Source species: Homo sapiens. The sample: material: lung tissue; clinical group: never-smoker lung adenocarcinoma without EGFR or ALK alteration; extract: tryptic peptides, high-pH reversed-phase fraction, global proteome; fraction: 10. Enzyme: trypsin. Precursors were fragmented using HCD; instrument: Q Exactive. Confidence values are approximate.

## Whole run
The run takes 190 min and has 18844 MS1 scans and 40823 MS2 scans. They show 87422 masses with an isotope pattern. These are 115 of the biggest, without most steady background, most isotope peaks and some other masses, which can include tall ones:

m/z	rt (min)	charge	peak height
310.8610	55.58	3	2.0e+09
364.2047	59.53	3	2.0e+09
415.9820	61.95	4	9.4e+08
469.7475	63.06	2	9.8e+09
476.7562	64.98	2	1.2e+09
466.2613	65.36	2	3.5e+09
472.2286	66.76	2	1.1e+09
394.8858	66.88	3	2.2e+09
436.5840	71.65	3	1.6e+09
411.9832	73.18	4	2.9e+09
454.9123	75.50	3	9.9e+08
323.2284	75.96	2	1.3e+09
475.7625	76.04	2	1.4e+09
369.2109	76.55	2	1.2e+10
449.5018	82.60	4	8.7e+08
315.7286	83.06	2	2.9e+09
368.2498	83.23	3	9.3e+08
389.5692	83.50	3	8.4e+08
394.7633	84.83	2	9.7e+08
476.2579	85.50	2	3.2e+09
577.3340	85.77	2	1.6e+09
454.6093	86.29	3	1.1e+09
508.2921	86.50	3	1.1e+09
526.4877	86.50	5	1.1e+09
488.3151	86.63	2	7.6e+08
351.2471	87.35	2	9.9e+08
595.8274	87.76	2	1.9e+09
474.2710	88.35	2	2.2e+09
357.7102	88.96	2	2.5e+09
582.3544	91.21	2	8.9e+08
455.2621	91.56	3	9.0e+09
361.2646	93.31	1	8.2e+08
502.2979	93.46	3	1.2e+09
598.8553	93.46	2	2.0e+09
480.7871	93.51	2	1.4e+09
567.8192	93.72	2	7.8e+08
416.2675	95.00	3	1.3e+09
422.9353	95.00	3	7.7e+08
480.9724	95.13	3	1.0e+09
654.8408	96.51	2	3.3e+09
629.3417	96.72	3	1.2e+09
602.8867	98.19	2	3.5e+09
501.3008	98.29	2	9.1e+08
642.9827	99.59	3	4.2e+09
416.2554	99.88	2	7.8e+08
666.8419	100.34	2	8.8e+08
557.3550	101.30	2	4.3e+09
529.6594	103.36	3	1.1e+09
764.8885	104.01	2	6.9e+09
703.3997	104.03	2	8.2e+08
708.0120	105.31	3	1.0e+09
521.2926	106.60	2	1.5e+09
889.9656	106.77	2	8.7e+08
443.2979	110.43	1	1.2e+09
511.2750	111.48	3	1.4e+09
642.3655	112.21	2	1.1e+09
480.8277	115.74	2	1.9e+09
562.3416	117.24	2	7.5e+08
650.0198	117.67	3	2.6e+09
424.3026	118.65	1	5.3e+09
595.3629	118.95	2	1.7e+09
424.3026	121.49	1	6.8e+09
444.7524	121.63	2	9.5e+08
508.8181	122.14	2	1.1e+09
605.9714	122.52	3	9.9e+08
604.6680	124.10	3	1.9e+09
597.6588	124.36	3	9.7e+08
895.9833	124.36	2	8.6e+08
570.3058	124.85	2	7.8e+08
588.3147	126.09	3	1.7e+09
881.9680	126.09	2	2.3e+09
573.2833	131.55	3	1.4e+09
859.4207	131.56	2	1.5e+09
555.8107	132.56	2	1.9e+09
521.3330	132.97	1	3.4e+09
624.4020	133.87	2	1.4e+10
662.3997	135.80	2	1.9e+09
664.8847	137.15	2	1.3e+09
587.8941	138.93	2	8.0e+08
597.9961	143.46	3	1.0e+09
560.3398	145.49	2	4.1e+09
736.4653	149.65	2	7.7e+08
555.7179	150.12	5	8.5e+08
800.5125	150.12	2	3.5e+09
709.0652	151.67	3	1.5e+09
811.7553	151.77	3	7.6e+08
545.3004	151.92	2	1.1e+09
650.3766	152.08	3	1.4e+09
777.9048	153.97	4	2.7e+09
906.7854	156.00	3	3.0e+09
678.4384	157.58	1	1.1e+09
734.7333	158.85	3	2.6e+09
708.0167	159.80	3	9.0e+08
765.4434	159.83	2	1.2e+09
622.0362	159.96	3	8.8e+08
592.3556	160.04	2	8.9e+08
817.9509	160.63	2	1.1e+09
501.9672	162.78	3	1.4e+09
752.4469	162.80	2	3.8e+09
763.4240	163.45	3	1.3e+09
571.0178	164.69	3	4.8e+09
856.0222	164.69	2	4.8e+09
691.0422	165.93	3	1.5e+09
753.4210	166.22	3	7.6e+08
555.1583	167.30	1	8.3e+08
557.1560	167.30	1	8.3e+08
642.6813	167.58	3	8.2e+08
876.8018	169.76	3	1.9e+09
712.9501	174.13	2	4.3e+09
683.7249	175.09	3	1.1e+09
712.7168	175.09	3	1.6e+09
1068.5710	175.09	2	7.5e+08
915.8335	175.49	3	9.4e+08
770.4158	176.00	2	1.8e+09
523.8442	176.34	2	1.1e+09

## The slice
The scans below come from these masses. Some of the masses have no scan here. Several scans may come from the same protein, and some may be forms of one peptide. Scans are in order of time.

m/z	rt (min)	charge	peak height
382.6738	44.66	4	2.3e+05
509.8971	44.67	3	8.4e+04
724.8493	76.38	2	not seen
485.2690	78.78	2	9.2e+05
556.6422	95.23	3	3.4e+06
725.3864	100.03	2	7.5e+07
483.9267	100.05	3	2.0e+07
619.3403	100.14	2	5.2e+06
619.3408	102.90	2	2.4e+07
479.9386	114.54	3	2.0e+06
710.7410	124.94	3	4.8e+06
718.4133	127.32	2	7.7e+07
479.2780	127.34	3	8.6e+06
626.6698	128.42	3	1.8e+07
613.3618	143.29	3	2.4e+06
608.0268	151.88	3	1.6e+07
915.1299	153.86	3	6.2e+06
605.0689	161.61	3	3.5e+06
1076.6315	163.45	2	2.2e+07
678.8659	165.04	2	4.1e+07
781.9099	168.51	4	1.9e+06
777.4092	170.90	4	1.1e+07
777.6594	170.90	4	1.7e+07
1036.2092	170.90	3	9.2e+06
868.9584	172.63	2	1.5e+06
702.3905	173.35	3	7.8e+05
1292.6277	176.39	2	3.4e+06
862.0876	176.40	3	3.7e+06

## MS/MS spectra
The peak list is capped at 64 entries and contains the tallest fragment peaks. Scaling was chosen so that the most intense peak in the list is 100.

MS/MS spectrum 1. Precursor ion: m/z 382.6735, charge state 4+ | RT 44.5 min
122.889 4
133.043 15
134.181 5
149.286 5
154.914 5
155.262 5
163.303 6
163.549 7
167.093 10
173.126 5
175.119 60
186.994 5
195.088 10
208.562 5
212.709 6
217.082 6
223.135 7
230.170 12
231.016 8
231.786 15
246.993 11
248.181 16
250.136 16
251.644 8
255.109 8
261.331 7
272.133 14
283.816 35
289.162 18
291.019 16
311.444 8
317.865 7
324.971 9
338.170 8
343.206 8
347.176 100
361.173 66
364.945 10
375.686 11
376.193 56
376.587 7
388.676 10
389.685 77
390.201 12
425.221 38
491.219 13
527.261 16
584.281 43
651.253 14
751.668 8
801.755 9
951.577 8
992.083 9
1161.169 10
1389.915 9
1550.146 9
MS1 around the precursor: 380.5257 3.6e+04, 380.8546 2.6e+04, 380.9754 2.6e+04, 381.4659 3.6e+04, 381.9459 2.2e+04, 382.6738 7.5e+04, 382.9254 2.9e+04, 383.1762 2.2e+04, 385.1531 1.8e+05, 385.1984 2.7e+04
Identified fragments: 175.119 [y1 +R] | 289.162 [y2 +N] | 376.193 [y3 +S] | 491.219 [y4 +D] | 651.253 [y5 +C(cam)] | 390.201 [b1 +(tmt)-C(cam)] | 527.261 [b2 +H] | 584.281 [b3 +G] | 361.173 [b4++ +H] | 389.685 [b5++ +G] | 272.133 [y2-NH3] | 167.093 [int(HG-CO)] | 195.088 [int(HG)] | 133.043 [immonium C(cam)] | 230.170 [intact tag]
Sequence: (tmt)-C(cam)HGHGVC(cam)DSNR
Assignment confidence: 0.99

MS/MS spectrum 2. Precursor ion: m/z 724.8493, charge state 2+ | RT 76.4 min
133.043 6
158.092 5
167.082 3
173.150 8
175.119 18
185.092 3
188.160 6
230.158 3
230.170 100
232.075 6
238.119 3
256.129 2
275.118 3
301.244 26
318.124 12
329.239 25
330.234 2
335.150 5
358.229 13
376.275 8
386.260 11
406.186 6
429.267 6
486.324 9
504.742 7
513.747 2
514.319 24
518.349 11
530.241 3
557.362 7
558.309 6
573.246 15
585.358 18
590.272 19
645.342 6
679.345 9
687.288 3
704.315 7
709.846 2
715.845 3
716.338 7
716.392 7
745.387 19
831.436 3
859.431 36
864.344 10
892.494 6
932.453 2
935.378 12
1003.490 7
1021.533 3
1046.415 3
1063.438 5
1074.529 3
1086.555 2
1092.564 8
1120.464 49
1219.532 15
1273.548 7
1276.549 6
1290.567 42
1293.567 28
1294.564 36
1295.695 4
Identified fragments: 175.119 [y1 +R] | 335.150 [y2 +C(cam)] | 406.186 [y3 +A] | 590.272 [y5 +PS] | 704.315 [y6 +N] | 864.344 [y7 +C(cam)] | 935.378 [y8 +A] | 1063.438 [y9 +Q] | 1120.464 [y10 +G] | 329.239 [b1 +(tmt)-V] | 386.260 [b2 +G] | 514.319 [b3 +Q] | 585.358 [b4 +A] | 745.387 [b5 +C(cam)] | 859.431 [b6 +N] | 158.092 [y1-NH3] | 318.124 [y2-NH3] | 573.246 [y5-NH3] | 687.288 [y6-NH3] | 1046.415 [y9-NH3] | 301.244 [a1] | 486.324 [a3] | 557.362 [a4] | 831.436 [a6] | 715.845 [p-H2O++] | 716.338 [p-NH3++] | 167.082 [int(PS-H2O)] | 185.092 [int(PS)] | 232.075 [int(AC(cam))] | 238.119 [int(PSA-H2O)] | 256.129 [int(PSA)] | 133.043 [immonium C(cam)] | 230.170 [intact tag]
Sequence: (tmt)-VGQAC(cam)NPSAC(cam)R
Assignment confidence: 0.99

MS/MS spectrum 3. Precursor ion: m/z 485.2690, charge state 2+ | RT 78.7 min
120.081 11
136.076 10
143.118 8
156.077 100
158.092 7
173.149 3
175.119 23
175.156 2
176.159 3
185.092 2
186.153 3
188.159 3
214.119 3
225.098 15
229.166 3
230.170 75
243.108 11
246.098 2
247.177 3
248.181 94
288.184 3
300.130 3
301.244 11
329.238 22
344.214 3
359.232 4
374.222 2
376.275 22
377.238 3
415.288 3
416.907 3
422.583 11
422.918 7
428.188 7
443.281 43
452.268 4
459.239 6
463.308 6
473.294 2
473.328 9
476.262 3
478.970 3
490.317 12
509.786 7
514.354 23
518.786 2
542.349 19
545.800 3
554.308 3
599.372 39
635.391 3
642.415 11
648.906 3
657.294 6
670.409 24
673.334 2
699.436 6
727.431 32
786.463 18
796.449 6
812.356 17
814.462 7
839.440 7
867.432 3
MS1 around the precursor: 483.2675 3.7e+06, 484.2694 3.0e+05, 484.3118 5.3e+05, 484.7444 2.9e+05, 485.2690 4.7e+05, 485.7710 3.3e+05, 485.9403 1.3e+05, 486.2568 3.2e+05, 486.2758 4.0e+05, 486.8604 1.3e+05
Identified fragments: 156.077 [y1 +H] | 243.108 [y2 +S] | 300.130 [y3 +G] | 428.188 [y5 +GA] | 329.238 [b1 +(tmt)-V] | 443.281 [b2 +N] | 542.349 [b3 +V] | 599.372 [b4 +G] | 670.409 [b5 +A] | 727.431 [b6 +G] | 814.462 [b7 +S] | 225.098 [y2-H2O] | 796.449 [b7-H2O] | 301.244 [a1] | 415.288 [a2] | 514.354 [a3] | 642.415 [a5] | 699.436 [a6] | 786.463 [a7] | 476.262 [p-H2O++] | 214.119 [int(NV)] | 230.170 [intact tag]
Sequence: (tmt)-VNVGAGSH
Assignment confidence: 0.99

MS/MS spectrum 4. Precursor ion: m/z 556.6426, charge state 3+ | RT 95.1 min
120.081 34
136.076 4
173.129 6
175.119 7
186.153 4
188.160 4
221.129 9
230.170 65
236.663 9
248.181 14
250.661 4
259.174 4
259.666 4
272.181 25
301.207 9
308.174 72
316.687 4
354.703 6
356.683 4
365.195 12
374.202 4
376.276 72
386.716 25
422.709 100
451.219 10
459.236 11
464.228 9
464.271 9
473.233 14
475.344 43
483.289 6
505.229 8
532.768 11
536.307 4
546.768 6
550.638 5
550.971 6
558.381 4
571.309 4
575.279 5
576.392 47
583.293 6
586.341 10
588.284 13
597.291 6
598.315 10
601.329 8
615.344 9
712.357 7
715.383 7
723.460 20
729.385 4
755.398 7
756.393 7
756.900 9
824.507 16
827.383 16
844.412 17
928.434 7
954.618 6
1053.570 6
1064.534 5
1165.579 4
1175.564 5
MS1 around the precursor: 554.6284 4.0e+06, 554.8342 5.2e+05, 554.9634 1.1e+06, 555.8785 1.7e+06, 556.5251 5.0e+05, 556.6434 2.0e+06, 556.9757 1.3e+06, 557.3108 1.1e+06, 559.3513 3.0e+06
Identified fragments: 376.276 [y1 +K(tmt)] | 475.344 [y2 +V] | 576.392 [y3 +T] | 723.460 [y4 +F] | 824.507 [y5 +T] | 1053.570 [y7 +ND] | 250.661 [b2++ +(tmt)-RN] | 615.344 [b3 +D] | 308.174 [b3++] | 729.385 [b4 +N] | 365.195 [b4++] | 844.412 [b5 +D] | 422.709 [b5++] | 473.233 [b6++ +T] | 546.768 [b7++ +F] | 597.291 [b8++ +T] | 558.381 [y3-H2O] | 483.289 [b2-NH3] | 598.315 [b3-NH3] | 712.357 [b4-NH3] | 356.683 [b4-NH3++] | 827.383 [b5-NH3] | 928.434 [b6-NH3] | 464.228 [b6-H2O++] | 1175.564 [b8-H2O] | 588.284 [b8-H2O++] | 550.638 [p-H2O+++] | 550.971 [p-NH3+++] | 120.081 [immonium F] | 230.170 [intact tag]
Sequence: (tmt)-RNDNDTFTVK(tmt)
Assignment confidence: 0.99

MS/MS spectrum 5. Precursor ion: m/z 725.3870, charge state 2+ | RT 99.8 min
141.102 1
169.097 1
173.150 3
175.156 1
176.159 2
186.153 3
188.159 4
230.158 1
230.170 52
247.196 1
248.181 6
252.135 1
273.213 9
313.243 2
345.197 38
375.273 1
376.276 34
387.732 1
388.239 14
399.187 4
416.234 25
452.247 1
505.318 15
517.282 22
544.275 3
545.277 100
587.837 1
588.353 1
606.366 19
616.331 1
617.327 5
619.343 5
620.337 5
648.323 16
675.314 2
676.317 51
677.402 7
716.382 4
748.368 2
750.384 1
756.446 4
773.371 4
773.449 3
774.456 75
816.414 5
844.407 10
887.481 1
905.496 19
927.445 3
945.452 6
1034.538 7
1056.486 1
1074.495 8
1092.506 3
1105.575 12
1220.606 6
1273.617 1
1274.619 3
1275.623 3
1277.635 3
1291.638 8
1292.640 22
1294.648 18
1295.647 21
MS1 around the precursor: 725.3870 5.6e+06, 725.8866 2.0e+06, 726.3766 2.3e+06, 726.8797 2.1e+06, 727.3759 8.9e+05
Identified fragments: 376.276 [y1 +K(tmt)] | 505.318 [y2 +E] | 606.366 [y3 +T] | 677.402 [y4 +A] | 774.456 [y5 +P] | 387.732 [y5++] | 905.496 [y6 +M] | 1034.538 [y7 +E] | 1105.575 [y8 +A] | 345.197 [b1 +(tmt)-D] | 416.234 [b2 +A] | 545.277 [b3 +E] | 676.317 [b4 +M] | 773.371 [b5 +P] | 844.407 [b6 +A] | 945.452 [b7 +T] | 1074.495 [b8 +E] | 588.353 [y3-H2O] | 756.446 [y5-H2O] | 887.481 [y6-H2O] | 927.445 [b7-H2O] | 1056.486 [b8-H2O] | 388.239 [a2] | 517.282 [a3] | 648.323 [a4] | 816.414 [a6] | 716.382 [p-H2O++] | 141.102 [int(PA-CO)] | 169.097 [int(PA)] | 399.187 [int(PATE)] | 230.170 [intact tag]
Sequence: (tmt)-DAEMPATEK(tmt)
Assignment confidence: 0.99

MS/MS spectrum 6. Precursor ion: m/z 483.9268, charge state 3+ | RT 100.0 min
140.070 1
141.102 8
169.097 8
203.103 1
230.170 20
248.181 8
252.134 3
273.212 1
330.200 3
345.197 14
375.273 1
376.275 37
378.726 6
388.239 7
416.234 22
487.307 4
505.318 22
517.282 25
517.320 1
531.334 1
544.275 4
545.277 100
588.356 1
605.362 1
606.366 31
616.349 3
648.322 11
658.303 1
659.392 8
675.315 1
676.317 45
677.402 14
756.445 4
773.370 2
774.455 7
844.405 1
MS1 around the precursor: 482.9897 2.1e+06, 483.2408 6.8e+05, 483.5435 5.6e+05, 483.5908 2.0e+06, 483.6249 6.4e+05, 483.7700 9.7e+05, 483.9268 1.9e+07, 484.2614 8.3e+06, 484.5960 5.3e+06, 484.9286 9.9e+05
Same neutral mass as scan 5, in a different charge state and at about the same time. Shared peaks include scan 5's b4, b5, b6, y1, y2, y3, y4 and y5.
Identified fragments: 376.275 [y1 +K(tmt)] | 505.318 [y2 +E] | 606.366 [y3 +T] | 677.402 [y4 +A] | 774.455 [y5 +P] | 345.197 [b1 +(tmt)-D] | 416.234 [b2 +A] | 545.277 [b3 +E] | 676.317 [b4 +M] | 773.370 [b5 +P] | 844.405 [b6 +A] | 487.307 [y2-H2O] | 588.356 [y3-H2O] | 659.392 [y4-H2O] | 330.200 [y4-H2O++] | 756.445 [y5-H2O] | 378.726 [y5-H2O++] | 658.303 [b4-H2O] | 388.239 [a2] | 517.282 [a3] | 648.322 [a4] | 141.102 [int(PA-CO)] | 169.097 [int(PA)] | 230.170 [intact tag]
Sequence: (tmt)-DAEMPATEK(tmt)
Assignment confidence: 0.99

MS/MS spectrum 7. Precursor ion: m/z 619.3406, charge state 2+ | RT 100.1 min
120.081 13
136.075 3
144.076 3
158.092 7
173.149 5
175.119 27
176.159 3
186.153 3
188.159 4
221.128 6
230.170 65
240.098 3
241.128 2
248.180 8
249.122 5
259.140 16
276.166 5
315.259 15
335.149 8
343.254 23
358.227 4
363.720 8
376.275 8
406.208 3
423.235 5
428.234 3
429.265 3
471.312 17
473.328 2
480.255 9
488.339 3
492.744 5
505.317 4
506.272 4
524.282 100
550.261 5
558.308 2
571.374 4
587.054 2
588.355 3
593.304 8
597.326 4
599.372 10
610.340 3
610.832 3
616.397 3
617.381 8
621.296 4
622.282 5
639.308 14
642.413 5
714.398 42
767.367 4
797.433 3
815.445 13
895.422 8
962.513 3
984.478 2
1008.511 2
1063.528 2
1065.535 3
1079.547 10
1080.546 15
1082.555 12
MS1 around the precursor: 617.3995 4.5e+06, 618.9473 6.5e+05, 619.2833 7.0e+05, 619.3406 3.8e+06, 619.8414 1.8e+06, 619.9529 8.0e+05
Identified fragments: 175.119 [y1 +R] | 276.166 [y2 +T] | 423.235 [y3 +F] | 524.282 [y4 +T] | 639.308 [y5 +N(deam)] | 767.367 [y6 +Q] | 895.422 [y7 +Q] | 343.254 [b1 +(tmt)-I] | 471.312 [b2 +Q] | 599.372 [b3 +Q] | 714.398 [b4 +N(deam)] | 815.445 [b5 +T] | 962.513 [b6 +F] | 158.092 [y1-NH3] | 259.140 [y2-NH3] | 406.208 [y3-NH3] | 506.272 [y4-H2O] | 621.296 [y5-H2O] | 622.282 [y5-NH3] | 797.433 [b5-H2O] | 315.259 [a1] | 571.374 [a3] | 610.340 [p-H2O++] | 610.832 [p-NH3++] | 221.128 [int(TF-CO)] | 249.122 [int(TF)] | 120.081 [immonium F] | 230.170 [intact tag]
Sequence: (tmt)-IQQN(deam)TFTR
Assignment confidence: 0.99

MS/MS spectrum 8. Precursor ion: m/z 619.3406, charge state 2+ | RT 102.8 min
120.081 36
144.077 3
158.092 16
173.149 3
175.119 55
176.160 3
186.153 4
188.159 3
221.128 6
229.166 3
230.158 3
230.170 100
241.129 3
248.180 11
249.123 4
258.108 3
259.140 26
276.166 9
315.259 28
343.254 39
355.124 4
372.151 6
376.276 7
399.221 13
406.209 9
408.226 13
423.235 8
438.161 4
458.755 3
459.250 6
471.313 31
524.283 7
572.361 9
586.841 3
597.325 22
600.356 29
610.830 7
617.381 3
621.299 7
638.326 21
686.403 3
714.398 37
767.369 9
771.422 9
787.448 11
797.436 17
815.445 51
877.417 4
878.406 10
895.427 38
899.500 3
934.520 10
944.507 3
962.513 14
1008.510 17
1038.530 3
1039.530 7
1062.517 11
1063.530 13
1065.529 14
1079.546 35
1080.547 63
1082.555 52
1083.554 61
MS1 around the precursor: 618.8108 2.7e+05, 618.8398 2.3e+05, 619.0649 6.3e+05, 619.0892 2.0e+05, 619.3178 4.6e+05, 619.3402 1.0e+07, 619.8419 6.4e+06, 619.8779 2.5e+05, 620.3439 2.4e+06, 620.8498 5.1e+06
The same precursor as scan 7, but 3 min later. A modification may sit on another residue here, which would move the fragments between the two sites. The peaks in common include that scan's b5, b6, y1, y2, y3, y4, y6 and y7.
Identified fragments: 175.119 [y1 +R] | 276.166 [y2 +T] | 423.235 [y3 +F] | 524.283 [y4 +T] | 638.326 [y5 +N] | 767.369 [y6 +Q(deam)] | 895.427 [y7 +Q] | 343.254 [b1 +(tmt)-I] | 471.313 [b2 +Q] | 600.356 [b3 +Q(deam)] | 714.398 [b4 +N] | 815.445 [b5 +T] | 962.513 [b6 +F] | 158.092 [y1-NH3] | 259.140 [y2-NH3] | 406.209 [y3-NH3] | 621.299 [y5-NH3] | 877.417 [y7-H2O] | 878.406 [y7-NH3] | 797.436 [b5-H2O] | 944.507 [b6-H2O] | 315.259 [a1] | 572.361 [a3] | 686.403 [a4] | 787.448 [a5] | 934.520 [a6] | 610.830 [p-NH3++] | 221.128 [int(TF-CO)] | 249.123 [int(TF)] | 258.108 [int(QQ(deam))] | 372.151 [int(QQ(deam)N)] | 120.081 [immonium F] | 230.170 [intact tag]
Sequence: (tmt)-IQQ(deam)NTFTR
Assignment confidence: 0.99

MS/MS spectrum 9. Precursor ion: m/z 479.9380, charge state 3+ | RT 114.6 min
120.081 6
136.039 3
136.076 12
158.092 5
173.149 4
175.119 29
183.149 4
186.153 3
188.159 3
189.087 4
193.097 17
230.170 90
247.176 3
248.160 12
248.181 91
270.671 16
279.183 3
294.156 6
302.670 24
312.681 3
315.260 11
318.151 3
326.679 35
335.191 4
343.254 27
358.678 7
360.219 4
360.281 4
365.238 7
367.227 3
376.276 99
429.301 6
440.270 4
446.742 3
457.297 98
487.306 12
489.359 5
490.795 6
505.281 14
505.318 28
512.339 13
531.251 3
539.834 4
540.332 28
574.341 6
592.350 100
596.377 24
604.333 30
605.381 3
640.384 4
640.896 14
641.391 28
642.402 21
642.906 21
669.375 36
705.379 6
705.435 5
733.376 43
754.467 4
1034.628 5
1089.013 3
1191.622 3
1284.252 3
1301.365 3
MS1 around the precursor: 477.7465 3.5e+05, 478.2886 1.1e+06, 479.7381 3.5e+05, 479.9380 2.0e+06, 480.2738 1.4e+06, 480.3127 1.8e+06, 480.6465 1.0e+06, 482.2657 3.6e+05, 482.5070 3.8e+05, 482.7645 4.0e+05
Identified fragments: 376.276 [y1 +K(tmt)] | 505.318 [y2 +E] | 592.350 [y3 +S] | 705.435 [y4 +L] | 343.254 [b1 +(tmt)-L] | 457.297 [b2 +N] | 604.333 [b3 +M(ox)] | 733.376 [b4 +E] | 487.306 [y2-H2O] | 574.341 [y3-H2O] | 440.270 [b2-NH3] | 540.332 [b3-CH4SO] | 669.375 [b4-CH4SO] | 315.260 [a1] | 429.301 [a2] | 705.379 [a4] | 230.170 [intact tag]
Sequence: (tmt)-LNM(ox)ELSEK(tmt)
Assignment confidence: 0.99

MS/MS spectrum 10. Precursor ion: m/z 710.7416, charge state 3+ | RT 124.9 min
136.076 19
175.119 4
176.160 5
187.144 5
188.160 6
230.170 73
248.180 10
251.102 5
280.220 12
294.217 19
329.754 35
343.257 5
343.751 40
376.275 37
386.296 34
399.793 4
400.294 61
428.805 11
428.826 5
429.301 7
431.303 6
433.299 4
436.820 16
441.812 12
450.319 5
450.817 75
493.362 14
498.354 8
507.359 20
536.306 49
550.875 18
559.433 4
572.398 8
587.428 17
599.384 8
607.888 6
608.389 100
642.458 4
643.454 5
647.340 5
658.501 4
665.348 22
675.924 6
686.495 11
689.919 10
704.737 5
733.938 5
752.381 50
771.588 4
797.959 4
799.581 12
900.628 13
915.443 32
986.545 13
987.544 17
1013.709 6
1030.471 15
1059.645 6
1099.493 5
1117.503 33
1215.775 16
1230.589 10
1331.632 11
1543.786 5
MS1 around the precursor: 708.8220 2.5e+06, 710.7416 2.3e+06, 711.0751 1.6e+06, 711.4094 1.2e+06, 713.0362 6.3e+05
Identified fragments: 376.275 [y1 +K(tmt)] | 536.306 [y2 +C(cam)] | 665.348 [y3 +E] | 752.381 [y4 +S] | 915.443 [y5 +Y] | 1030.471 [y6 +D] | 1117.503 [y7 +S] | 1230.589 [y8 +I] | 1331.632 [y9 +T] | 1543.786 [y11 +VI] | 587.428 [b1 +(tmt)-K(tmt)] | 294.217 [b1++] | 686.495 [b2 +V] | 343.751 [b2++] | 799.581 [b3 +I] | 400.294 [b3++] | 900.628 [b4 +T] | 450.817 [b4++] | 1013.709 [b5 +I] | 507.359 [b5++] | 550.875 [b6++ +S] | 1215.775 [b7 +D] | 608.389 [b7++] | 689.919 [b8++ +Y] | 797.959 [b10++ +SE] | 647.340 [y3-H2O] | 1099.493 [y7-H2O] | 441.812 [b4-H2O++] | 498.354 [b5-H2O++] | 599.384 [b7-H2O++] | 559.433 [a1] | 658.501 [a2] | 771.588 [a3] | 704.737 [p-H2O+++] | 251.102 [int(YS)] | 136.076 [immonium Y] | 230.170 [intact tag]
Sequence: (tmt)-K(tmt)VITISDYSEC(cam)K(tmt)
Assignment confidence: 0.99

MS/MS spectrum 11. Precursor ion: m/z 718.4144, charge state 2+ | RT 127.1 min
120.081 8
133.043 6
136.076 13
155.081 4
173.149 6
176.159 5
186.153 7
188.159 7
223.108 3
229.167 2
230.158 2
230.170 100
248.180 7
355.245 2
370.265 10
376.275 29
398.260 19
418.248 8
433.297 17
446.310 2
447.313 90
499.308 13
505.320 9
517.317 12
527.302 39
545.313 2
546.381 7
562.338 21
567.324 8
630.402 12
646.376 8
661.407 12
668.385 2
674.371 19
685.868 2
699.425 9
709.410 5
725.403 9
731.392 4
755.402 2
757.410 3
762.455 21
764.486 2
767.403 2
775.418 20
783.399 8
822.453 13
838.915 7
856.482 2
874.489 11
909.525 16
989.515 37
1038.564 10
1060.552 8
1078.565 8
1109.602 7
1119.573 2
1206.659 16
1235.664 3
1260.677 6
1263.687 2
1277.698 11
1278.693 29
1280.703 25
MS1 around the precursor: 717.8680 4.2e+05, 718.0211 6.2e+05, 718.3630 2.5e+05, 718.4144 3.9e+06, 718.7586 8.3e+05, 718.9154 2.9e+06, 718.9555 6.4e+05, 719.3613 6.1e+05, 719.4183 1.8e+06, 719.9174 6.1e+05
Identified fragments: 376.275 [y1 +K(tmt)] | 447.313 [y2 +A] | 562.338 [y3 +D] | 661.407 [y4 +V] | 762.455 [y5 +T] | 909.525 [y6 +F] | 1038.564 [y7 +E] | 1109.602 [y8 +A] | 398.260 [b2 +(tmt)-PA] | 527.302 [b3 +E] | 674.371 [b4 +F] | 775.418 [b5 +T] | 874.489 [b6 +V] | 989.515 [b7 +D] | 1060.552 [b8 +A] | 545.313 [y3-NH3] | 757.410 [b5-H2O] | 856.482 [b6-H2O] | 370.265 [a2] | 499.308 [a3] | 646.376 [a4] | 709.410 [p-H2O++] | 120.081 [immonium F] | 230.170 [intact tag]
Sequence: (tmt)-PAEFTVDAK(tmt)
Assignment confidence: 0.99

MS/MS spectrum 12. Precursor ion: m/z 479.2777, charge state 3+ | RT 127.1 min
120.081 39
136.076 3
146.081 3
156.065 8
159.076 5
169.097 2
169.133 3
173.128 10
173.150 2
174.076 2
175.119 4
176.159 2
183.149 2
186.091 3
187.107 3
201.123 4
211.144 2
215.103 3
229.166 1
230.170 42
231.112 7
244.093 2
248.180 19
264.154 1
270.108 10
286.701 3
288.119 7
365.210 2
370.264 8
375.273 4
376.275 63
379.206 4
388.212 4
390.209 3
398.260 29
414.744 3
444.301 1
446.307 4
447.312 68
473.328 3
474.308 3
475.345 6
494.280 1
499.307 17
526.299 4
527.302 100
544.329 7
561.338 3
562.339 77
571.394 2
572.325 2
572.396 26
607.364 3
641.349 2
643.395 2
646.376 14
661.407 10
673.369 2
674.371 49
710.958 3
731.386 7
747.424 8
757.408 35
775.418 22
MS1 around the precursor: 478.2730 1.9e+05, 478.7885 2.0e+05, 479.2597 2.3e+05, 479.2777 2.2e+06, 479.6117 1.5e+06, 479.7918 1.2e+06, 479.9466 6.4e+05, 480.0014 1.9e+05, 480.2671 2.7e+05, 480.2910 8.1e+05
The same neutral mass as scan 11, in a different charge state and at about the same time. The peaks in common include that scan's b2, b3, b4, b5, y1, y2, y3 and y4.
Identified fragments: 376.275 [y1 +K(tmt)] | 447.312 [y2 +A] | 562.339 [y3 +D] | 661.407 [y4 +V] | 398.260 [b2 +(tmt)-PA] | 527.302 [b3 +E] | 674.371 [b4 +F] | 775.418 [b5 +T] | 544.329 [y3-H2O] | 643.395 [y4-H2O] | 757.408 [b5-H2O] | 370.264 [a2] | 499.307 [a3] | 646.376 [a4] | 747.424 [a5] | 173.128 [int(TV-CO)] | 187.107 [int(VD-CO)] | 201.123 [int(TV)] | 215.103 [int(VD)] | 120.081 [immonium F] | 230.170 [intact tag]
Sequence: (tmt)-PAEFTVDAK(tmt)
Assignment confidence: 0.99

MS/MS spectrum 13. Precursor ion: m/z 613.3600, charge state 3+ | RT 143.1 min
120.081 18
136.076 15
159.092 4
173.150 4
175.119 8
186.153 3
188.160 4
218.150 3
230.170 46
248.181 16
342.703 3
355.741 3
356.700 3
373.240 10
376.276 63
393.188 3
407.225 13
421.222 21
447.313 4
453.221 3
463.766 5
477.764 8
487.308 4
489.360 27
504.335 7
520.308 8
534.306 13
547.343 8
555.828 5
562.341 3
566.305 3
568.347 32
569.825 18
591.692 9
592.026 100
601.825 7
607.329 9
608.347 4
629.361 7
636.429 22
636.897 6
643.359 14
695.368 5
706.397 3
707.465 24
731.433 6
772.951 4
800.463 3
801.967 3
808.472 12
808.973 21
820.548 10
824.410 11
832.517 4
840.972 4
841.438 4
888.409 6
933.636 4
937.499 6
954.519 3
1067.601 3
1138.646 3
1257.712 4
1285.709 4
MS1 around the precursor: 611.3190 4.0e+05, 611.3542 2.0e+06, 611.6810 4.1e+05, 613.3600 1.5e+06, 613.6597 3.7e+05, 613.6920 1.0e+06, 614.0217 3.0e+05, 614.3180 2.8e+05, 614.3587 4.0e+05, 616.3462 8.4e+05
Identified fragments: 376.276 [y1 +K(tmt)] | 489.360 [y2 +I] | 636.429 [y3 +F] | 707.465 [y4 +A] | 820.548 [y5 +L] | 933.636 [y6 +I] | 731.433 [y10++] | 453.221 [b5++] | 566.305 [b7++ +IL] | 601.825 [b8++ +A] | 841.438 [b5-CH4SO] | 888.409 [b5-NH3] | 954.519 [b6-CH4SO] | 1067.601 [b7-CH4SO] | 1138.646 [b8-CH4SO] | 1285.709 [b9-CH4SO] | 592.026 [p-CH4SO+++] | 120.081 [immonium F] | 230.170 [intact tag]
Sequence: (tmt)-M(ox)NREEILAFIK(tmt)
Assignment confidence: 0.99

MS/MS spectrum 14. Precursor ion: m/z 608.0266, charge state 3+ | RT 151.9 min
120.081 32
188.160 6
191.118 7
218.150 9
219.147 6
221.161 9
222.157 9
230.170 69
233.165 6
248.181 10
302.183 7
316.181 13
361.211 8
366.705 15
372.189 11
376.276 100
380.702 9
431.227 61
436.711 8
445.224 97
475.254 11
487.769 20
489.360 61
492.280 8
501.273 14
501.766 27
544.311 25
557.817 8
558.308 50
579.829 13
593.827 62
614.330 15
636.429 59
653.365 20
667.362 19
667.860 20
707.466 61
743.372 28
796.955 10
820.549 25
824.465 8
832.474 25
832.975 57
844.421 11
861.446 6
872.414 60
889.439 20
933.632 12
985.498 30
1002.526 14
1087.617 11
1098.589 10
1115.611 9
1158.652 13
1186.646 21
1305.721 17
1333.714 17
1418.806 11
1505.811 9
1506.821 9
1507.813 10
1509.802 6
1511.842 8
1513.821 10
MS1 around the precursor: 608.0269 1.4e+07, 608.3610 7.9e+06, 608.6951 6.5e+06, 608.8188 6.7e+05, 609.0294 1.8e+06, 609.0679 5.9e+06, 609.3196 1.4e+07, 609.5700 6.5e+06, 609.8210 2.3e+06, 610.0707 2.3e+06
Against scan 13, the neutral mass is about 16.00 Da lighter. Recurring here: that scan's y1, y2, y3, y4, y5 and y6. Shifted by that mass, divided by the ion's charge: scan 13's b5++ to 445.224, b7++ to 558.308, b8++ to 593.827.
Identified fragments: 376.276 [y1 +K(tmt)] | 489.360 [y2 +I] | 636.429 [y3 +F] | 707.466 [y4 +A] | 820.549 [y5 +L] | 933.632 [y6 +I] | 361.211 [b1 +(tmt)-M] | 475.254 [b2 +N] | 316.181 [b3++ +R] | 380.702 [b4++ +E] | 889.439 [b5 +E] | 445.224 [b5++] | 1002.526 [b6 +I] | 501.766 [b6++] | 1115.611 [b7 +L] | 558.308 [b7++] | 1186.646 [b8 +A] | 593.827 [b8++] | 1333.714 [b9 +F] | 667.362 [b9++] | 614.330 [b3-NH3] | 743.372 [b4-NH3] | 372.189 [b4-NH3++] | 872.414 [b5-NH3] | 436.711 [b5-NH3++] | 985.498 [b6-NH3] | 1098.589 [b7-NH3] | 861.446 [a5] | 1087.617 [a7] | 1158.652 [a8] | 1305.721 [a9] | 120.081 [immonium F] | 230.170 [intact tag] | 667.860 [b9++ iso1]
Sequence: (tmt)-MNREEILAFIK(tmt)
Assignment confidence: 0.99

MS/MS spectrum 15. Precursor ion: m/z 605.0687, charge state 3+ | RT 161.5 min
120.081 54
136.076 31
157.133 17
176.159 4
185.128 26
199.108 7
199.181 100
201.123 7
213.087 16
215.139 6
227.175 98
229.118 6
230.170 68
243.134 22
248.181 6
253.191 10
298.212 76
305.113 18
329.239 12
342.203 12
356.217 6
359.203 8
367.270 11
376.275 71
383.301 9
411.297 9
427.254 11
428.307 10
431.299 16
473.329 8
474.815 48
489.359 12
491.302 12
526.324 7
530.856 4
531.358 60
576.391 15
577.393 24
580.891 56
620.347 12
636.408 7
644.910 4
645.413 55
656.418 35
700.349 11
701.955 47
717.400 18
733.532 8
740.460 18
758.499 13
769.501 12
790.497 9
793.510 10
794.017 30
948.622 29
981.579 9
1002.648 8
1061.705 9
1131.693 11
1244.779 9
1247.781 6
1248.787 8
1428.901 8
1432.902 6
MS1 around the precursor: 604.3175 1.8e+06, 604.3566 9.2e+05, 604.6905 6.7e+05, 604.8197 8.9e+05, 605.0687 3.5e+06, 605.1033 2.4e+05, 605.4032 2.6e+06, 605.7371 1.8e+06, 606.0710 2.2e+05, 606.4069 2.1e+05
Identified fragments: 376.275 [y1 +K(tmt)] | 733.532 [y2 +K(tmt)] | 367.270 [y2++] | 431.299 [y3++ +Q] | 948.622 [y4 +S] | 474.815 [y4++] | 1061.705 [y5 +L] | 531.358 [y5++] | 580.891 [y6++ +V] | 645.413 [y7++ +E] | 701.955 [y8++ +L] | 758.499 [y9++ +L] | 794.017 [y10++ +A] | 227.175 [b2 +LI] | 298.212 [b3 +A] | 411.297 [b4 +L] | 636.408 [y7-H2O++] | 199.181 [a2] | 383.301 [a4] | 157.133 [int(IA-CO)] | 185.128 [int(IA)] | 201.123 [int(LS)] | 215.139 [int(LE-CO)] | 229.118 [int(EV)] | 243.134 [int(LE)] | 342.203 [int(LEV)] | 356.217 [int(LLE)] | 427.254 [int(ALLE)] | 230.170 [intact tag]
Sequence: LIALLEVLSQK(tmt)K(tmt)
Assignment confidence: 0.99

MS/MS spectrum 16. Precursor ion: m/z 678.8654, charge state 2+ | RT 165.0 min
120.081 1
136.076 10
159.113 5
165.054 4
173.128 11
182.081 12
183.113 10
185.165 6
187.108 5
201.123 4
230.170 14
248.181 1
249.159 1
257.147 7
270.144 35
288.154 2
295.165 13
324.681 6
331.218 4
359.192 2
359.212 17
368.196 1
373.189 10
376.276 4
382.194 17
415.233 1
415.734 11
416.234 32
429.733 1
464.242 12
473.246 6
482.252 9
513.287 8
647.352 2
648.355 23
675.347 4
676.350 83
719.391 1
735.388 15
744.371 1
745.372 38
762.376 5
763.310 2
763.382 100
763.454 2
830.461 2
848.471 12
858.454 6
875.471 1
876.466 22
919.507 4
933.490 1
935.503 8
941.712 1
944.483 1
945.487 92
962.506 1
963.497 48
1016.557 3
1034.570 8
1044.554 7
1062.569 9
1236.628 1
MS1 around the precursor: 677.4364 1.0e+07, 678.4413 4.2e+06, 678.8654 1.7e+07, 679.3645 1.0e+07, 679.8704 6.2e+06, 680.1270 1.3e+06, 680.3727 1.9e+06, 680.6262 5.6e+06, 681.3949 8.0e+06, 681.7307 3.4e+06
Identified fragments: 182.081 [y1 +Y] | 295.165 [y2 +L] | 359.212 [b1 +(tmt)-E] | 416.234 [b2 +G] | 513.287 [b3 +P] | 676.350 [b4 +Y] | 763.382 [b5 +S] | 876.466 [b6 +I] | 963.497 [b7 +S] | 1062.569 [b8 +V] | 745.372 [b5-H2O] | 858.454 [b6-H2O] | 945.487 [b7-H2O] | 1044.554 [b8-H2O] | 331.218 [a1] | 648.355 [a4] | 735.388 [a5] | 848.471 [a6] | 935.503 [a7] | 1034.570 [a8] | 159.113 [int(SV-CO)] | 173.128 [int(SI-CO)] | 183.113 [int(SI-H2O)] | 187.108 [int(SV)] | 201.123 [int(SI)] | 270.144 [int(SIS-H2O)] | 288.154 [int(SIS)] | 136.076 [immonium Y] | 230.170 [intact tag]
Sequence: (tmt)-EGPYSISVLY
Assignment confidence: 0.99

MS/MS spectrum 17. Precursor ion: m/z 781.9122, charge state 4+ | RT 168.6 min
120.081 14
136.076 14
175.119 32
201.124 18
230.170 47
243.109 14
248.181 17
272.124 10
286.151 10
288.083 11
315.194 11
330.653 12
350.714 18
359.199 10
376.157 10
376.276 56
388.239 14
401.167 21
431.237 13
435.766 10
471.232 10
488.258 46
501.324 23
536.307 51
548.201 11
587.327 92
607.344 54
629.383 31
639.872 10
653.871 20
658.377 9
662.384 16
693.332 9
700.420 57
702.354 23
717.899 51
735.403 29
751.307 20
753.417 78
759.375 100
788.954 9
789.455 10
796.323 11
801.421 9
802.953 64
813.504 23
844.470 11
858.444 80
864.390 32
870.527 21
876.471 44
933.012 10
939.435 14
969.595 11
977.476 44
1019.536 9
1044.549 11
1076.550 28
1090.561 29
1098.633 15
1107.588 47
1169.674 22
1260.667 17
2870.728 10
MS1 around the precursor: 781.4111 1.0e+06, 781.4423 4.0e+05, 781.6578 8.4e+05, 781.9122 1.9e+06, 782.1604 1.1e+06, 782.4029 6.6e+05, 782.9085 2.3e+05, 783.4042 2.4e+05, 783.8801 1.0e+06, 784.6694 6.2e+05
Identified fragments: 175.119 [y1 +R] | 431.237 [y4 +GAQ] | 488.258 [y5 +G] | 587.327 [y6 +V] | 702.354 [y7 +D] | 759.375 [y8 +G] | 858.444 [y9 +V] | 977.476 [y19++] | 388.239 [b2 +(tmt)-SA] | 501.324 [b3 +L] | 629.383 [b4 +Q] | 700.420 [b5 +A] | 813.504 [b6 +I] | 870.527 [b7 +G] | 969.595 [b8 +V] | 1098.633 [b9 +E] | 1169.674 [b10 +A] | 653.871 [b11++ +H] | 717.899 [b12++ +Q] | 753.417 [b13++ +A] | 802.953 [b14++ +V] | 876.471 [b15++ +M(ox)] | 933.012 [b16++ +I] | 1076.550 [b19++ +GDD] | 286.151 [y2-NH3] | 471.232 [y5-NH3] | 272.124 [int(VGD)] | 288.083 [int(GDD)] | 401.167 [int(IGDD)] | 230.170 [intact tag]
Sequence: (tmt)-SALQAIGVEAHQAVM(ox)IGDDIVGDVGGAQR with an M+2 precursor
Assignment confidence: 0.99

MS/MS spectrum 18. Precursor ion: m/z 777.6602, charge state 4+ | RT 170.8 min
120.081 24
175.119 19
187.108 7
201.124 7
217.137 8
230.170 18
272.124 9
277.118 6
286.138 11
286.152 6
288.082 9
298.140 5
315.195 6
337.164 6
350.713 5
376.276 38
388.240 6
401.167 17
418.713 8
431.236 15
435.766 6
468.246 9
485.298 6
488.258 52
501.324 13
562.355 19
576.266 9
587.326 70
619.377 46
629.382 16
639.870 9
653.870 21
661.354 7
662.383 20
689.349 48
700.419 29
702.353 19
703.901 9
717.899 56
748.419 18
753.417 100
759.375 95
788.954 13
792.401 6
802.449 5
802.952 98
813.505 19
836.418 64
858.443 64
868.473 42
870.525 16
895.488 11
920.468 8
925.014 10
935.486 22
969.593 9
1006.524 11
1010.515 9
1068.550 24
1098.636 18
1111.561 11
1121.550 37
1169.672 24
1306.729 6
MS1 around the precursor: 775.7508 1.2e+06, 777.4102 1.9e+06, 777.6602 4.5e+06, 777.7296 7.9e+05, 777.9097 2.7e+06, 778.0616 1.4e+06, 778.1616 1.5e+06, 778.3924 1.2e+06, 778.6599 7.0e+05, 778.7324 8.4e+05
Identified fragments: 175.119 [y1 +R] | 431.236 [y4 +GAQ] | 488.258 [y5 +G] | 587.326 [y6 +V] | 702.353 [y7 +D] | 759.375 [y8 +G] | 858.443 [y9 +V] | 388.240 [b2 +(tmt)-SA] | 501.324 [b3 +L] | 629.382 [b4 +Q] | 700.419 [b5 +A] | 813.505 [b6 +I] | 870.525 [b7 +G] | 969.593 [b8 +V] | 1098.636 [b9 +E] | 1169.672 [b10 +A] | 1306.729 [b11 +H] | 653.870 [b11++] | 717.899 [b12++ +Q] | 753.417 [b13++ +A] | 802.952 [b14++ +V] | 868.473 [b15++ +M] | 925.014 [b16++ +I] | 1068.550 [b19++ +GDD] | 286.152 [y2-NH3] | 792.401 [y16-H2O++] | 272.124 [int(VGD)] | 286.138 [int(GVE)] | 288.082 [int(GDD)] | 337.164 [int(AHQ)] | 401.167 [int(IGDD)] | 230.170 [intact tag]
Sequence: (tmt)-SALQAIGVEAHQAVMIGDDIVGDVGGAQR with an M+1 precursor
Assignment confidence: 0.99

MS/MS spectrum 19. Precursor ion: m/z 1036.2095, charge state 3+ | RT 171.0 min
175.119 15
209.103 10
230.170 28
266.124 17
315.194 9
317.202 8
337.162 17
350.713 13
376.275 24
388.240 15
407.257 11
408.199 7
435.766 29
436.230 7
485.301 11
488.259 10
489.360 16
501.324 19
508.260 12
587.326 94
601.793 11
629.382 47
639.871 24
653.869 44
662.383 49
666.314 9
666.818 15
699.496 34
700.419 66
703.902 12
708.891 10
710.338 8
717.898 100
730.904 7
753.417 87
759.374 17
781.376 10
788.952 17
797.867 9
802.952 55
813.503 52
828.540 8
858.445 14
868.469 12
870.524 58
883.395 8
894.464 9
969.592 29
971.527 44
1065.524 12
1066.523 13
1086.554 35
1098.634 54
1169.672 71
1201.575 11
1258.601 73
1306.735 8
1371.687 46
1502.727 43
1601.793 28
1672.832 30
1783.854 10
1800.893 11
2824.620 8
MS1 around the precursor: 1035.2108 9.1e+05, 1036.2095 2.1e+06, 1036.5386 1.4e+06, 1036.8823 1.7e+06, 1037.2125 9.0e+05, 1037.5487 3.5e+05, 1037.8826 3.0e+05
Identified fragments: 175.119 [y1 +R] | 488.259 [y5] | 587.326 [y6 +V] | 759.374 [y8 +GD] | 858.445 [y9 +V] | 971.527 [y10 +I] | 1086.554 [y11 +D] | 1201.575 [y12 +D] | 1258.601 [y13 +G] | 1371.687 [y14 +I] | 1502.727 [y15 +M] | 1601.793 [y16 +V] | 1672.832 [y17 +A] | 1800.893 [y18 +Q] | 317.202 [b1 +(tmt)-S] | 388.240 [b2 +A] | 501.324 [b3 +L] | 629.382 [b4 +Q] | 700.419 [b5 +A] | 813.503 [b6 +I] | 870.524 [b7 +G] | 969.592 [b8 +V] | 1098.634 [b9 +E] | 1169.672 [b10 +A] | 1306.735 [b11 +H] | 653.869 [b11++] | 717.898 [b12++ +Q] | 753.417 [b13++ +A] | 802.952 [b14++ +V] | 868.469 [b15++ +M] | 1783.854 [y18-NH3] | 708.891 [b12-H2O++] | 209.103 [int(AH)] | 266.124 [int(HQ)] | 337.162 [int(AHQ)] | 408.199 [int(AHQA)] | 436.230 [int(HQAV)] | 230.170 [intact tag]
Sequence: (tmt)-SALQAIGVEAHQAVMIGDDIVGDVGGAQR
Assignment confidence: 0.99

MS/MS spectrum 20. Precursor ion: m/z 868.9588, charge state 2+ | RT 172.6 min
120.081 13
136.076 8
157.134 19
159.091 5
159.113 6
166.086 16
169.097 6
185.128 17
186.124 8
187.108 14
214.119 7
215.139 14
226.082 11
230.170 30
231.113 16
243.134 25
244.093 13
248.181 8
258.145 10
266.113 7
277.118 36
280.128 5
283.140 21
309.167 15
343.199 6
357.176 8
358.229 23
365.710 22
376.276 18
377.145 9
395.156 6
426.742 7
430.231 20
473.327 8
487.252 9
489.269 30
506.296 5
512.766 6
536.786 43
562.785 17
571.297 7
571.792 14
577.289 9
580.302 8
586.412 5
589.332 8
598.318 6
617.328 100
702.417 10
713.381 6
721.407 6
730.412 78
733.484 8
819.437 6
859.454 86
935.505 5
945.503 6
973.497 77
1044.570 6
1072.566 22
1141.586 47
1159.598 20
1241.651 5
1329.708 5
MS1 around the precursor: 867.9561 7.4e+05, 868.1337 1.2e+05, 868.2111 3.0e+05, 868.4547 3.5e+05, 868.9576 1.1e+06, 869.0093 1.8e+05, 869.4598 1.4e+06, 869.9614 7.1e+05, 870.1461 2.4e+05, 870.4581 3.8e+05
Identified fragments: 166.086 [y1 +F] | 358.229 [b1 +(tmt)-Q] | 489.269 [b2 +M] | 617.328 [b3 +Q] | 730.412 [b4 +L] | 859.454 [b5 +E] | 973.497 [b6 +N] | 1072.566 [b7 +V] | 1159.598 [b8 +S] | 1329.708 [b10 +VA] | 277.118 [y2-H2O] | 713.381 [b4-NH3] | 1141.586 [b8-H2O] | 1241.651 [b9-NH3] | 589.332 [a3] | 702.417 [a4] | 945.503 [a6] | 1044.570 [a7] | 157.134 [int(AL-CO)] | 159.113 [int(VS-CO)] | 169.097 [int(VS-H2O)] | 185.128 [int(AL)] | 186.124 [int(NV-CO)] | 187.108 [int(VS)] | 214.119 [int(NV)] | 215.139 [int(LE-CO)] | 226.082 [int(EN-H2O)] | 243.134 [int(LE)] | 244.093 [int(EN)] | 258.145 [int(SVA)] | 357.176 [int(LEN)] | 120.081 [immonium F] | 230.170 [intact tag]
Sequence: (tmt)-QMQLENVSVALEF
Assignment confidence: 0.99

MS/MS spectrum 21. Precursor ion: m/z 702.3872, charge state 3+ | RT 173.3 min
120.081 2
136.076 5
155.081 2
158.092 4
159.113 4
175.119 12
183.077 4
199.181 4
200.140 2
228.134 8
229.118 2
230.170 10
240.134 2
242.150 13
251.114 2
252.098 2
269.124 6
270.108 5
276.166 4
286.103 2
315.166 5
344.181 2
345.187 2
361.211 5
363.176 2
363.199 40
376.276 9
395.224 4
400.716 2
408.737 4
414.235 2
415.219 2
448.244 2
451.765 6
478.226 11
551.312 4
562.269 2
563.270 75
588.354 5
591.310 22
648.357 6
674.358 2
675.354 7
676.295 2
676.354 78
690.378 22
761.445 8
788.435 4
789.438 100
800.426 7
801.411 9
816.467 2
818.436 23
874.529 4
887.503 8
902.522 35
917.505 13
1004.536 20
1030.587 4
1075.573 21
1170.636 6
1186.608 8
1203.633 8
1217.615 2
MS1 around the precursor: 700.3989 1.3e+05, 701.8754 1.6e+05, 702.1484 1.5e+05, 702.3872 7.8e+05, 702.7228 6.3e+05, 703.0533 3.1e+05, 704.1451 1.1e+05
Identified fragments: 175.119 [y1 +R] | 276.166 [y2 +T] | 363.199 [y3 +S] | 478.226 [y4 +D] | 591.310 [y5 +I] | 690.378 [y6 +V] | 818.436 [y7 +Q] | 917.505 [y8 +V] | 1004.536 [y9 +S] | 1075.573 [y10 +A] | 1203.633 [y11 +Q] | 361.211 [b1 +(tmt)-M] | 448.244 [b2 +S] | 563.270 [b3 +D] | 676.354 [b4 +I] | 789.438 [b5 +L] | 902.522 [b6 +L] | 1030.587 [b7 +Q] | 158.092 [y1-NH3] | 345.187 [y3-H2O] | 800.426 [y7-H2O] | 801.411 [y7-NH3] | 400.716 [y7-H2O++] | 1186.608 [y11-NH3] | 1170.636 [b9-H2O] | 648.357 [a4] | 761.445 [a5] | 874.529 [a6] | 200.140 [int(VQ-CO)] | 228.134 [int(VQ)] | 229.118 [int(DI)] | 242.150 [int(LQ)] | 315.166 [int(SVQ)] | 414.235 [int(SVQV)] | 415.219 [int(VIDS)] | 230.170 [intact tag]
Sequence: (tmt)-MSDILLQASVQVIDSTR
Assignment confidence: 0.99

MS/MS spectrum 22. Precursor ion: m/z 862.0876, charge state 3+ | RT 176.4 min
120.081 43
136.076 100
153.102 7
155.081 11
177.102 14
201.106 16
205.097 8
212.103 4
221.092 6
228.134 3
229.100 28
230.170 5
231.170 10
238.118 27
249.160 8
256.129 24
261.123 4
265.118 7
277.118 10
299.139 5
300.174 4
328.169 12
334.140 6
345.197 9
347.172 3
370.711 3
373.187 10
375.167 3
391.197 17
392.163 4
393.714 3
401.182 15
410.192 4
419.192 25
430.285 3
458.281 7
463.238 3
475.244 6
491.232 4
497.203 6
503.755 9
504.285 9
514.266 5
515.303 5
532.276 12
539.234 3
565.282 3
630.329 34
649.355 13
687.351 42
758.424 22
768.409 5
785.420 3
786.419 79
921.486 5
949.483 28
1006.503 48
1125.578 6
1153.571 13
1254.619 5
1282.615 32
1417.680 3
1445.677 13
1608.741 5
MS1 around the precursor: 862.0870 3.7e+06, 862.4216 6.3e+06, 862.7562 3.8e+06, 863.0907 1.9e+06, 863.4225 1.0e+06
Identified fragments: 231.170 [y2 +IV] | 649.355 [y6] | 345.197 [b1 +(tmt)-D] | 458.281 [b2 +L] | 515.303 [b3 +G] | 630.329 [b4 +D] | 687.351 [b5 +G] | 786.419 [b6 +V] | 949.483 [b7 +Y] | 1006.503 [b8 +G] | 1153.571 [b9 +F] | 1282.615 [b10 +E] | 1445.677 [b11 +Y] | 1608.741 [b12 +Y] | 768.409 [b6-H2O] | 430.285 [a2] | 758.424 [a6] | 921.486 [a7] | 1125.578 [a9] | 1254.619 [a10] | 1417.680 [a11] | 155.081 [int(PG)] | 177.102 [int(GF-CO)] | 201.106 [int(PM-CO)] | 205.097 [int(GF)] | 221.092 [int(YG)] | 229.100 [int(PM)] | 238.118 [int(PGT-H2O)] | 256.129 [int(PGT)] | 261.123 [int(YP)] | 265.118 [int(TY)] | 277.118 [int(FE)] | 328.169 [int(PMV)] | 334.140 [int(GFE)] | 392.163 [int(YPM)] | 419.192 [int(PGTY)] | 491.232 [int(YPMV)] | 497.203 [int(YGFE)] | 532.276 [int(PGTYI)] | 120.081 [immonium F] | 136.076 [immonium Y] | 230.170 [intact tag]
Sequence: (tmt)-DLGDGVYGFEYYPMVPGTYIV
Assignment confidence: 0.99

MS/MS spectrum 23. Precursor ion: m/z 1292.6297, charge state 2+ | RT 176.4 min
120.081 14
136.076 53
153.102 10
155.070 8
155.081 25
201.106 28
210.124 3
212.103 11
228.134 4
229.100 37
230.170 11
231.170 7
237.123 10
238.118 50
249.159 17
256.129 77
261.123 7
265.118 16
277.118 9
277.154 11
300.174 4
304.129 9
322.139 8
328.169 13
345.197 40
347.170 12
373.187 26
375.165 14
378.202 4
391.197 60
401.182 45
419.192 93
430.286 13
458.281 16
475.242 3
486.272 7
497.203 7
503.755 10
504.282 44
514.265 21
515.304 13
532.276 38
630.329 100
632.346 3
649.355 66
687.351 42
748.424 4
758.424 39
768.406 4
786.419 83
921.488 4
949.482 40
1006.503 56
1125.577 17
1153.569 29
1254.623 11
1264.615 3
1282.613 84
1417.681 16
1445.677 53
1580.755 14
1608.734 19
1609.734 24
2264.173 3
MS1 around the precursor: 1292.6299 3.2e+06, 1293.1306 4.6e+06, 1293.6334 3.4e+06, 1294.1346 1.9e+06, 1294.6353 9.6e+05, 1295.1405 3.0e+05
The same neutral mass as scan 22, in a different charge state and at about the same time. Recurring here: scan 22's b7, b8, b9, b10, b11, b12, y2 and y6.
Identified fragments: 231.170 [y2 +IV] | 649.355 [y6] | 748.424 [y7 +V] | 345.197 [b1 +(tmt)-D] | 458.281 [b2 +L] | 515.304 [b3 +G] | 630.329 [b4 +D] | 687.351 [b5 +G] | 786.419 [b6 +V] | 949.482 [b7 +Y] | 1006.503 [b8 +G] | 1153.569 [b9 +F] | 1282.613 [b10 +E] | 1445.677 [b11 +Y] | 1608.734 [b12 +Y] | 768.406 [b6-H2O] | 430.286 [a2] | 758.424 [a6] | 921.488 [a7] | 1125.577 [a9] | 1254.623 [a10] | 1417.681 [a11] | 1580.755 [a12] | 155.081 [int(PG)] | 201.106 [int(PM-CO)] | 229.100 [int(PM)] | 237.123 [int(TY-CO)] | 238.118 [int(PGT-H2O)] | 249.159 [int(YI-CO)] | 256.129 [int(PGT)] | 261.123 [int(YP)] | 265.118 [int(TY)] | 277.118 [int(FE)] | 277.154 [int(YI)] | 304.129 [int(GTY-H2O)] | 322.139 [int(GTY)] | 328.169 [int(PMV)] | 378.202 [int(TYI)] | 419.192 [int(PGTY)] | 497.203 [int(YGFE)] | 532.276 [int(PGTYI)] | 120.081 [immonium F] | 136.076 [immonium Y] | 230.170 [intact tag] | 1609.734 [b12 iso1]
Sequence: (tmt)-DLGDGVYGFEYYPMVPGTYIV
Assignment confidence: 0.99

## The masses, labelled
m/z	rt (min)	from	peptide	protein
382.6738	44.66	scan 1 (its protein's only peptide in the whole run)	(tmt)-C(cam)HGHGVC(cam)DSNR	ADAM15 (rests on one peptide)
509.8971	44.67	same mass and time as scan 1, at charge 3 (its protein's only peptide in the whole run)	(tmt)-C(cam)HGHGVC(cam)DSNR	ADAM15 (rests on one peptide)
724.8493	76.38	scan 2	(tmt)-VGQAC(cam)NPSAC(cam)R	FLNA
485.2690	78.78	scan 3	(tmt)-VNVGAGSH	FLNA
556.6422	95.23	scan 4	(tmt)-RNDNDTFTVK(tmt)	FLNA
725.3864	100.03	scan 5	(tmt)-DAEMPATEK(tmt)	FLNA
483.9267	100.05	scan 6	(tmt)-DAEMPATEK(tmt)	FLNA
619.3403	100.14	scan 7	(tmt)-IQQN(deam)TFTR	FLNA (or a close relative)
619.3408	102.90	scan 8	(tmt)-IQQ(deam)NTFTR	FLNA (or a close relative)
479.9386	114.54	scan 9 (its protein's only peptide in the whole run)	(tmt)-LNM(ox)ELSEK(tmt)	ERP29 (rests on one peptide)
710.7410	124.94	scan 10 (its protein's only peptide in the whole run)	(tmt)-K(tmt)VITISDYSEC(cam)K(tmt)	MNDA (rests on one peptide)
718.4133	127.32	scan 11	(tmt)-PAEFTVDAK(tmt)	FLNA
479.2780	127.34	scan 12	(tmt)-PAEFTVDAK(tmt)	FLNA
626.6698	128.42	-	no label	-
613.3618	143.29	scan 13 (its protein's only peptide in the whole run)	(tmt)-M(ox)NREEILAFIK(tmt)	RABGGTB (rests on one peptide)
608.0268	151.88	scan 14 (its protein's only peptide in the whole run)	(tmt)-MNREEILAFIK(tmt)	RABGGTB (rests on one peptide)
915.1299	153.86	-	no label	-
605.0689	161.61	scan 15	LIALLEVLSQK(tmt)K(tmt)	FLNA
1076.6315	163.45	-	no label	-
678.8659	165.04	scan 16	(tmt)-EGPYSISVLY	FLNA
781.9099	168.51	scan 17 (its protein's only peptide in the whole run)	(tmt)-SALQAIGVEAHQAVM(ox)IGDDIVGDVGGAQR with an M+2 precursor	LHPP (rests on one peptide)
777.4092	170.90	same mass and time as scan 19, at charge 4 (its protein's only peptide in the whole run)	(tmt)-SALQAIGVEAHQAVMIGDDIVGDVGGAQR	LHPP (rests on one peptide)
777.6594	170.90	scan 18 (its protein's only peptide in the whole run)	(tmt)-SALQAIGVEAHQAVMIGDDIVGDVGGAQR with an M+1 precursor	LHPP (rests on one peptide)
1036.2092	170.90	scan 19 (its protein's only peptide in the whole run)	(tmt)-SALQAIGVEAHQAVMIGDDIVGDVGGAQR	LHPP (rests on one peptide)
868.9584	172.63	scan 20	(tmt)-QMQLENVSVALEF	FLNA (or a close relative)
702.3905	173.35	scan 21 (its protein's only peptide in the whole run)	(tmt)-MSDILLQASVQVIDSTR	TMPRSS4 (rests on one peptide)
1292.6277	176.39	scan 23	(tmt)-DLGDGVYGFEYYPMVPGTYIV	FLNA
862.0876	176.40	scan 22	(tmt)-DLGDGVYGFEYYPMVPGTYIV	FLNA

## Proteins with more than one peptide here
- Scans 2, 3, 4, 5, 6, 7, 8, 11, 12, 15, 16, 20, 22 and 23: 10 peptides of Filamin-A (FLNA, P21333). These scans cover residues 25-33, 44-51, 77-88, 101-113, 474-484, 532-552, 692-700, 761-768, 828-837 and 1516-1525 of its 2647 residues. 2 of the peptides could also come from a close relative.